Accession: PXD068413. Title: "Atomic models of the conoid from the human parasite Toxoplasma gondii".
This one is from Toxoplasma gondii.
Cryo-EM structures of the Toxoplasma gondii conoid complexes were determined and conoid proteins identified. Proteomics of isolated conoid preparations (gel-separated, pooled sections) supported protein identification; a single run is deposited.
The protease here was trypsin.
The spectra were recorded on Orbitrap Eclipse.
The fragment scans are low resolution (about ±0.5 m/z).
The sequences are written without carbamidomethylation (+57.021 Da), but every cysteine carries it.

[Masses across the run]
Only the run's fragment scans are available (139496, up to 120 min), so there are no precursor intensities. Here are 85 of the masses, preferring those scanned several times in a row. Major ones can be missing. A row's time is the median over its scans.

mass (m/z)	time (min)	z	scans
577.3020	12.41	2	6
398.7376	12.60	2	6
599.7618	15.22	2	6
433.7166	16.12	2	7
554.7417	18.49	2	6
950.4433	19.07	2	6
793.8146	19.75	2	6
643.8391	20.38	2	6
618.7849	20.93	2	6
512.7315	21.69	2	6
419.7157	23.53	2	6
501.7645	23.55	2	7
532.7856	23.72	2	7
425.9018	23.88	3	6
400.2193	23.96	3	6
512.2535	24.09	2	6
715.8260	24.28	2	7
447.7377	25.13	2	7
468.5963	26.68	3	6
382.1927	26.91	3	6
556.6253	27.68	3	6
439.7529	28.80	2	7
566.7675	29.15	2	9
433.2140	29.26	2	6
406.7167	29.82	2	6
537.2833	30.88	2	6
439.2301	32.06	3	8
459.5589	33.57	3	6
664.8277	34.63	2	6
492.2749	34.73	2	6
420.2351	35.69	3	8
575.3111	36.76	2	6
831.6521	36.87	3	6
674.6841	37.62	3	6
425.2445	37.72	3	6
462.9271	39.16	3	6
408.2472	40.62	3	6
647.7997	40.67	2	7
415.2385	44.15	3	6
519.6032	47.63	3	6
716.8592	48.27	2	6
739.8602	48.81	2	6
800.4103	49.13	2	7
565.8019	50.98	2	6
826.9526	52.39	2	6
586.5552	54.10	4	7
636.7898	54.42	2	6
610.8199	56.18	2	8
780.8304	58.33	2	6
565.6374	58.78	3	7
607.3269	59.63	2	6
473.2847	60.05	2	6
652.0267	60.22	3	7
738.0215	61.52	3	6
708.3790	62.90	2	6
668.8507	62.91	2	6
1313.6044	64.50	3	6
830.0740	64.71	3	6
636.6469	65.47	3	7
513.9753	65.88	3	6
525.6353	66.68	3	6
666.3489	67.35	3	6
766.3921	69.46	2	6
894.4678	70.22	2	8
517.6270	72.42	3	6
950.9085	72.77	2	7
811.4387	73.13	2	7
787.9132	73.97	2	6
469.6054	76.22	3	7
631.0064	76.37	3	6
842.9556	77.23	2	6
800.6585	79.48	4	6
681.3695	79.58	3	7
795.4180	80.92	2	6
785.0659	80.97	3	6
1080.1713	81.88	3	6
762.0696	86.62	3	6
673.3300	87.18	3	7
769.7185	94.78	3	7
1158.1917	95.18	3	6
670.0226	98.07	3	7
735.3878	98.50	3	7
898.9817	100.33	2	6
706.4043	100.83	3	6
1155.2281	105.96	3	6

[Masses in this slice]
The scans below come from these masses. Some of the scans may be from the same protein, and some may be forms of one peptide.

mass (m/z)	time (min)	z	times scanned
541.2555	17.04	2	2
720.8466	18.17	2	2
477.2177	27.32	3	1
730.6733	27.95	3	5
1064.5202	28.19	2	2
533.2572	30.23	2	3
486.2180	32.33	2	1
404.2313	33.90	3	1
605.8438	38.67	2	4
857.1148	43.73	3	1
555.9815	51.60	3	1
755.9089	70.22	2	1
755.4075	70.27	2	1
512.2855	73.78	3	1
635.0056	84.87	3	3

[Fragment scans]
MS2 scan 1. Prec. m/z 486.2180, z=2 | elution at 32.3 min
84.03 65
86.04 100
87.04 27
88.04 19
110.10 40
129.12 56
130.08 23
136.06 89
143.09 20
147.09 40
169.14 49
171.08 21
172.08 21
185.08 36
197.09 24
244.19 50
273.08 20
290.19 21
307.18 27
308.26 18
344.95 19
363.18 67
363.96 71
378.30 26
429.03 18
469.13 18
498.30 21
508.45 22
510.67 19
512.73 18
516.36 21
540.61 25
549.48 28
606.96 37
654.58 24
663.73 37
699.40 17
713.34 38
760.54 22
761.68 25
Matched peaks: none
Likeliest peptide: unknown

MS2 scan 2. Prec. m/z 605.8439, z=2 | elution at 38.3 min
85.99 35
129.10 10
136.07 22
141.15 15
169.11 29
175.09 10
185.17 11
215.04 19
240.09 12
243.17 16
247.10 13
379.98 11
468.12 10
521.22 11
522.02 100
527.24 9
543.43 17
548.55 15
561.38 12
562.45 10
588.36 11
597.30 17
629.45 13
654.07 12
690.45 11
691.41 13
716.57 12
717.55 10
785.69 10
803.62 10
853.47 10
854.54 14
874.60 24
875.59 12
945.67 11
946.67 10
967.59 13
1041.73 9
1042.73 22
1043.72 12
Matched peaks: imm(L/I) (85.99); y1-H2O (129.10); a2 (141.15); b2 (169.11); y12++ (522.02); y6 (588.36); y8 (716.57); y9 (803.62); y10 (874.60); y10 iso1 (875.59); y11 (945.67); y12 (1042.73); y12 iso1 (1043.72)
Likeliest peptide: PAPAASGAAAVLSK
Estimated confidence: 0.90

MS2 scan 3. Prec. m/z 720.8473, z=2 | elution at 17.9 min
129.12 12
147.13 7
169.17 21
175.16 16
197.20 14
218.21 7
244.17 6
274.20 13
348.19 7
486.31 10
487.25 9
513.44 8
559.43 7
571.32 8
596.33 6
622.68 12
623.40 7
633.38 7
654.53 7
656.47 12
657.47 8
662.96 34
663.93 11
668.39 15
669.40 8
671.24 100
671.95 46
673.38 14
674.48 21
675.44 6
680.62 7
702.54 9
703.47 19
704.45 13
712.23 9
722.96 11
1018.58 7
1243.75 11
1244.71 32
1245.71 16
Matched peaks: y1-H2O (129.12); y1 (147.13); a2 (169.17); b2 (197.20); y2 (218.21); y5-H2O (559.43); y6-H2O (656.47); y12++ (671.24); y6 (674.48); y6 iso1 (675.44); prec-H2O++ (712.23); y9 (1018.58); y11 (1244.71); y11 iso1 (1245.71)
Likeliest peptide: VPPETQDPETQ(deam)AK
Estimated confidence: 0.55
Also possible: VPPETQ(deam)DPETQAK 0.35

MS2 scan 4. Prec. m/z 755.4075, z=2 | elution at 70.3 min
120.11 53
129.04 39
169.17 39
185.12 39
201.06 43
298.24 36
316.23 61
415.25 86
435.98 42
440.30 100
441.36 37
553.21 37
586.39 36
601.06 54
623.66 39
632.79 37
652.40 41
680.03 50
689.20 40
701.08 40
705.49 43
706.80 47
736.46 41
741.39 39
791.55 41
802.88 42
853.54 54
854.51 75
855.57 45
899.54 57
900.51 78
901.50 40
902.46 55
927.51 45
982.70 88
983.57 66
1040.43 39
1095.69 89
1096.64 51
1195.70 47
Matched peaks: imm(F) (120.11); b2 (169.17); b3-H2O (298.24); b3 (316.23); b4 (415.25); y4 (440.30); y4 iso1 (441.36); y8 (853.54); y9 (982.70); y9 iso1 (983.57); y10 (1095.69); y10 iso1 (1096.64)
Likeliest peptide: APFVLEGNEIPAPR
Estimated confidence: 0.99

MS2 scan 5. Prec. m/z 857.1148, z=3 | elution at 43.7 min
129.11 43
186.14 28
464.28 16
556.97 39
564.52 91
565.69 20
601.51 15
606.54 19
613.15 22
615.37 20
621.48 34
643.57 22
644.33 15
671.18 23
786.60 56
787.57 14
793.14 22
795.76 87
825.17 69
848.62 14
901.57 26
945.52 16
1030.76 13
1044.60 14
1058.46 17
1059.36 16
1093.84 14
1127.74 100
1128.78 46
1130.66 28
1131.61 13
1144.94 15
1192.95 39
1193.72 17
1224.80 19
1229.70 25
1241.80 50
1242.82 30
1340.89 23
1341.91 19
Matched peaks: y1-H2O (129.11); b2 (186.14); y10++ (564.52); b14-H2O++ (606.54); b14++ (615.37); y11++ (621.48); y12++ (671.18); y7 (786.60); y7 iso1 (787.57); y24+++ (795.76); b10 or y8 (901.57); y9 (1030.76); y21++ (1058.46); y22++ (1093.84); y10 (1127.74); y10 iso1 (1128.78); b13 (1130.66); b13 iso1 (1131.61); y24++ (1192.95); y11-NH3 (1224.80); b14 (1229.70); y11 (1241.80); y11 iso1 (1242.82); y12 (1340.89); y12 iso1 (1341.91)
Likeliest peptide: GKPTAGSCAAGTAVVNPEDPTKVTLK
Estimated confidence: 0.90

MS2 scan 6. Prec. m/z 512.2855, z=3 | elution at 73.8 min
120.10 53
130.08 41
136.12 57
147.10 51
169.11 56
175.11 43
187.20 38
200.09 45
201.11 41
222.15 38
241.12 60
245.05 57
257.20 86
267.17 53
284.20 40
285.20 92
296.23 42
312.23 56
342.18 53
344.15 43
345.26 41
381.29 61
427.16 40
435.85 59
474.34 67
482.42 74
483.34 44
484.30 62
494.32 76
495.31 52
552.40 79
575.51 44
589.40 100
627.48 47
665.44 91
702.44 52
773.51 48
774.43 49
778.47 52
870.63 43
Matched peaks: imm(F) (120.10); y1 (175.11); b2-H2O (187.20); b3 (342.18); y3 (345.26); y8++ (435.85); y4 (474.34); b5 (552.40); y5 (589.40); b6 (665.44); y6 (702.44); y7 (773.51); y8 (870.63)
Likeliest peptide: GFHPLIPALDEGIR
Estimated confidence: 0.99

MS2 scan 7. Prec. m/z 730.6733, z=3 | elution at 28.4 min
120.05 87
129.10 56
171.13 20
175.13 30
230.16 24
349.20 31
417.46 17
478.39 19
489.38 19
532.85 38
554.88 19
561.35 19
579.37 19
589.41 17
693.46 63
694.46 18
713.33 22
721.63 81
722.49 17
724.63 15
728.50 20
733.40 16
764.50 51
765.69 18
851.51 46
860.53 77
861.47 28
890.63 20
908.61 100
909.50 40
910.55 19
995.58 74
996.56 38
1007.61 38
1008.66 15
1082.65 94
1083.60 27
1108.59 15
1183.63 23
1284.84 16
Matched peaks: none
Likeliest peptide: not identified

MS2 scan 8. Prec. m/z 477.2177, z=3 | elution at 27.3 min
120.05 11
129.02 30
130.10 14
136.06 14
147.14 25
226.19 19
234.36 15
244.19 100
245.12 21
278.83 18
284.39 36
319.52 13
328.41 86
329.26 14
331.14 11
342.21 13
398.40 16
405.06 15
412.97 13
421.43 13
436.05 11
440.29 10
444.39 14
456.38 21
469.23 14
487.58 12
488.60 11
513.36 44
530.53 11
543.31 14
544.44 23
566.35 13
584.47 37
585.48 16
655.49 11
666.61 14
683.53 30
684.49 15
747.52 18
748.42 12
Matched peaks: none
Likeliest peptide: none found

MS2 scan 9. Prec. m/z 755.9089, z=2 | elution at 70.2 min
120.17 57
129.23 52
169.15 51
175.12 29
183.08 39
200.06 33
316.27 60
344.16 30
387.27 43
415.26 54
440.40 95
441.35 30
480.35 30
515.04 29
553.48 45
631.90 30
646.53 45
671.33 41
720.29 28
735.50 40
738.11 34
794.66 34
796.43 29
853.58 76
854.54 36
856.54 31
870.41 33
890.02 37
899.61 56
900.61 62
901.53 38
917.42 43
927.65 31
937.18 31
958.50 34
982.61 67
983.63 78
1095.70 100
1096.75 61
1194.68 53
Matched peaks: imm(F) (120.17); b2 (169.15); y1 (175.12); b3 (316.27); b4 (415.26); y4 (440.40); y4 iso1 (441.35); y5 (553.48); y13++ (720.29); y7 (796.43); y8 (853.58); y8 iso1 (854.54); y9 (982.61); y10 (1095.70); y10 iso1 (1096.75); y11 (1194.68)
Likeliest peptide: APFVLEGNEIPAPR isolated at M+1
Estimated confidence: 0.99

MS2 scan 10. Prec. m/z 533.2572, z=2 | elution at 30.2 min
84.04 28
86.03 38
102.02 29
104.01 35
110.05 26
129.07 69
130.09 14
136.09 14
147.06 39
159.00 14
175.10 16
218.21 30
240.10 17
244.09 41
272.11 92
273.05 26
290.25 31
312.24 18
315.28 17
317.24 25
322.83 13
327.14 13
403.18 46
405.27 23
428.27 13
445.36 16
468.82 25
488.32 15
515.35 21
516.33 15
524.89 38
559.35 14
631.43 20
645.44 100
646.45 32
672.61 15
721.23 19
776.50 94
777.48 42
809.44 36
Matched peaks: imm(L/I) (86.03); a1 (102.02); imm(M) (104.01); y1-H2O (129.07); y1 (147.06); y2 (218.21); b2-H2O (272.11); b2 (290.25); y3 (317.24); b3-H2O (403.18); y4-NH3 (428.27); y4 (445.36); y8++ (468.82); y5-NH3 (515.35); y6 (645.44); y6 iso1 (646.45); y7 (776.50); y7 iso1 (777.48)
Likeliest peptide: ECMLSQVAK
Estimated confidence: 0.99

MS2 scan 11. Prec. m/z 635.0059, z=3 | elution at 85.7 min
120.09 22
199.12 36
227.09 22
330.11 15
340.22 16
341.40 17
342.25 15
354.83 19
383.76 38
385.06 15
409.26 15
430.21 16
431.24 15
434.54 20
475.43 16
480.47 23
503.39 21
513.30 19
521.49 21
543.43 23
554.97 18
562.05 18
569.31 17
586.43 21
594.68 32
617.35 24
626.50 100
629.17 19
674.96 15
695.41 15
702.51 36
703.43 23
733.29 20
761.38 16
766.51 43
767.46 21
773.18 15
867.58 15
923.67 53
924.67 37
Matched peaks: imm(F) (120.09); a2 (199.12); b2 (227.09); y6++ (383.76); y10++ (554.97); b11++ (569.31); prec-H2O+++ (629.17); y13++ (733.29); y6 (766.51); y6 iso1 (767.46); y7 (867.58); b9 (923.67); b9 iso1 (924.67)
Likeliest peptide: LLDPEINAGLTPTVFM(ox)R
Estimated confidence: 0.90

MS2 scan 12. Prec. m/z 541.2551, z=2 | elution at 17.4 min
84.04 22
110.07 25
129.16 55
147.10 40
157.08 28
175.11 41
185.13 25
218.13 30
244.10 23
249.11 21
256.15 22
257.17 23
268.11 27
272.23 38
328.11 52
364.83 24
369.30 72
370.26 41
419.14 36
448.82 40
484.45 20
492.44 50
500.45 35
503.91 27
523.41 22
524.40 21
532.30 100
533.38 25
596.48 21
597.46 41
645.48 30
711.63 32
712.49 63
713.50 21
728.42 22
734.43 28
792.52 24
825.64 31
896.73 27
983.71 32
Compared with scan 10, the neutral mass is about 16.00 Da heavier. The peaks in common include that scan's y1, y2 and y6. Moved by the same mass: that scan's y7 to 792.52.
Matched peaks: y1-H2O (129.16); y1 (147.10); y2 (218.13); b3-H2O (419.14); y6 (645.48); y7 (792.52)
Likeliest peptide: ECM(ox)LSQVAK
Estimated confidence: 0.99

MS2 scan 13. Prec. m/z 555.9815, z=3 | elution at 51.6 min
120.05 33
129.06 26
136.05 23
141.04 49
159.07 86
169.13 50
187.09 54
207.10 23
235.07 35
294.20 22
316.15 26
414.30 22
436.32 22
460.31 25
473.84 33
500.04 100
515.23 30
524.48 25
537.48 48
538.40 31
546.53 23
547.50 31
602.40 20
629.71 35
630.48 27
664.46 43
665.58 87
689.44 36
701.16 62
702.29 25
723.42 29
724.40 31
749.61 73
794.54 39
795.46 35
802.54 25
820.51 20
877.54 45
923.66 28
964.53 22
Matched peaks: a2 (141.04); b2 (169.13); y16+++ (500.04); y5 (602.40); y13++ (629.71); y14++ (665.58); y6 (689.44); y15++ (701.16); y16++ (749.61); y7 (802.54)
Likeliest peptide: PAPAASGAAAVLSKDIAR
Estimated confidence: 0.90

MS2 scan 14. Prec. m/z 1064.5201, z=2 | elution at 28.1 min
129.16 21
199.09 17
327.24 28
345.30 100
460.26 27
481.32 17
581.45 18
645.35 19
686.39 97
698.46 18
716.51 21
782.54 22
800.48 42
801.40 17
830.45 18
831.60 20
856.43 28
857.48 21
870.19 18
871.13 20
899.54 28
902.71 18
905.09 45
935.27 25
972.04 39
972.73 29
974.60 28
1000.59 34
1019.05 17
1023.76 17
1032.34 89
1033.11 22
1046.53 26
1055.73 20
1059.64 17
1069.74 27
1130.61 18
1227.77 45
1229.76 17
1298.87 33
Relative to scan 5, this peptide measures about 441.30 Da lighter. Recurring here: that scan's b13 and b14. Moved by the same mass, divided by the ion's charge: that scan's y7 to 345.30 (y3 here), y10 to 686.39 (y6 here), y11 to 800.48 (y7 here), y12 to 899.54 (y8 here), y24++ to 972.04 (y20++ here).
Matched peaks: y1-H2O (129.16); y3-H2O (327.24); y3 (345.30); y4 (460.26); b7-H2O (581.45); y6 (686.39); y7-H2O (782.54); y7 (800.48); y7 iso1 (801.40); b9 (830.45); y8 (899.54); y20++ (972.04); prec-H2O++ (1055.73); b12 (1059.64); y10 (1069.74); b13 (1130.61); y12 (1227.77); b14 (1229.76); y13 (1298.87)
Likeliest peptide: GKPTAGSCAAGTAVVNPEDPTK
Estimated confidence: 0.90

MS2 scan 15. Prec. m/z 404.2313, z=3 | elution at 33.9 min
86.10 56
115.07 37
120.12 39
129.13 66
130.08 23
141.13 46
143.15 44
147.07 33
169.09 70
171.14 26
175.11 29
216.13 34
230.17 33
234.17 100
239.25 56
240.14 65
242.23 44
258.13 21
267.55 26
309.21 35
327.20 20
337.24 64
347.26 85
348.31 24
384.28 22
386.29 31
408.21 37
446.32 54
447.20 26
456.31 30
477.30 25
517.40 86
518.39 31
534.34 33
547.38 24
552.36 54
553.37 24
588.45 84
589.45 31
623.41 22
Compared with scan 13, this peptide measures about 455.25 Da lighter. Recurring here: that scan's b2. Moved by the same mass: that scan's y5 to 147.07 (y1 here), y6 to 234.17 (y2 here), y7 to 347.26 (y3 here).
Matched peaks: imm(L/I) (86.10); y1-H2O (129.13); a2 (141.13); y1 (147.07); b2 (169.09); y2 (234.17); b4 (337.24); y3 (347.26); b5 (408.21); y4 (446.32); b6-H2O (477.30); y5 (517.40); y5 iso1 (518.39); b7 (552.36); b7 iso1 (553.37); y6 (588.45); y6 iso1 (589.45); b8 (623.41)
Likeliest peptide: PAPAASGAAAVLSK
Estimated confidence: 0.99

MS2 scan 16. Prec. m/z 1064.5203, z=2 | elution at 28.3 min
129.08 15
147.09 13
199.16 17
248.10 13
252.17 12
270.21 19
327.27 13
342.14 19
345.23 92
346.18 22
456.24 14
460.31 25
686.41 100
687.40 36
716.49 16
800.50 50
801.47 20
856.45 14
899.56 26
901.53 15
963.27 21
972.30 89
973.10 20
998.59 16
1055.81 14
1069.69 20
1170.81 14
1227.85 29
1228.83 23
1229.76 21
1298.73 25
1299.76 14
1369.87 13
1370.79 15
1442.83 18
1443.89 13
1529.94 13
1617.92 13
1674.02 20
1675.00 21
The same precursor as scan 14 and at about the same time. Recurring here: scan 14's y4, y6, y7, y8, y10, y12, y13 and y20++.
Matched peaks: y1 (147.09); y3-H2O (327.27); y3 (345.23); y4 (460.31); y6 (686.41); y6 iso1 (687.40); y7 (800.50); y7 iso1 (801.47); y8 (899.56); b10 (901.53); y20-H2O++ (963.27); y20++ (972.30); y9 (998.59); prec-H2O++ (1055.81); y10 (1069.69); y11 (1170.81); y12 (1227.85); y12 iso1 (1228.83); y13 (1298.73); y13 iso1 (1299.76); y14 (1369.87); b16 (1442.83); b16 iso1 (1443.89); y15 (1529.94); y17 (1674.02); y17 iso1 (1675.00)
Likeliest peptide: GKPTAGSCAAGTAVVNPEDPTK
Estimated confidence: 0.99

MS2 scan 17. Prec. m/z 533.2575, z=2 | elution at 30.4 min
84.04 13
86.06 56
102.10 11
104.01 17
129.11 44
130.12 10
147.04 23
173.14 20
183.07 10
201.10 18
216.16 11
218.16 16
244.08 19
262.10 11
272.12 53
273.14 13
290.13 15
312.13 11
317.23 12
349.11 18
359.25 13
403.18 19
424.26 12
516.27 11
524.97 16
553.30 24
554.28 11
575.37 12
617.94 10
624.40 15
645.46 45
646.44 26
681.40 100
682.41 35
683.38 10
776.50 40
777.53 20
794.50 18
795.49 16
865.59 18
Same precursor as scan 10 and at about the same time. Shared peaks include scan 10's b2, y1, y2, y3, y6 and y7.
Matched peaks: imm(L/I) (86.06); a1 (102.10); imm(M) (104.01); y1-H2O (129.11); y1 (147.04); y2 (218.16); a2 (262.10); b2-H2O (272.12); b2 (290.13); y3 (317.23); b3-H2O (403.18); b4-H2O (516.27); y6 (645.46); y7 (776.50); y7 iso1 (777.53)
Likeliest peptide: ECMLSQVAK
Estimated confidence: 0.99

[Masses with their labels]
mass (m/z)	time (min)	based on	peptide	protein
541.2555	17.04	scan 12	ECM(ox)LSQVAK	Uncharacterized protein (A0A125YLI0)
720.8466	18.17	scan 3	VPPETQDPETQ(deam)AK (site uncertain)	Uncharacterized protein (A0A125YLI0)
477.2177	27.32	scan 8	not assigned	-
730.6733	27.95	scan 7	not assigned	-
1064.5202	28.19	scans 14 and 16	GKPTAGSCAAGTAVVNPEDPTK	Uncharacterized protein (A0A125YLI0)
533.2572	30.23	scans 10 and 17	ECMLSQVAK	Uncharacterized protein (A0A125YLI0)
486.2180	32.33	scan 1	not assigned	-
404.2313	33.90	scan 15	PAPAASGAAAVLSK	Uncharacterized protein (A0A125YLI0)
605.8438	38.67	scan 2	PAPAASGAAAVLSK	Uncharacterized protein (A0A125YLI0)
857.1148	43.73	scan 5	GKPTAGSCAAGTAVVNPEDPTKVTLK	Uncharacterized protein (A0A125YLI0)
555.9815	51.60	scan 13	PAPAASGAAAVLSKDIAR	Uncharacterized protein (A0A125YLI0)
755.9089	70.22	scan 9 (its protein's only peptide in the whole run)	APFVLEGNEIPAPR isolated at M+1	Peptidase M16 middle/third domain-containing protein (S8GBT0) (rests on one peptide)
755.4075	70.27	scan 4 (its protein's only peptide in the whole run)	APFVLEGNEIPAPR	Peptidase M16 middle/third domain-containing protein (S8GBT0) (rests on one peptide)
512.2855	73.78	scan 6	GFHPLIPALDEGIR	peptidylprolyl isomerase (S8F128)
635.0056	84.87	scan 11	LLDPEINAGLTPTVFM(ox)R	Uncharacterized protein (A0A125YLI0)

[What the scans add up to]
- Scans 2, 3, 5, 10, 11, 12, 13, 14, 15, 16 and 17: 7 peptides of Uncharacterized protein (TGME49_263080, A0A125YLI0). These scans cover residues 2-19, 32-57, 83-91 and 95-124 of its 133 residues.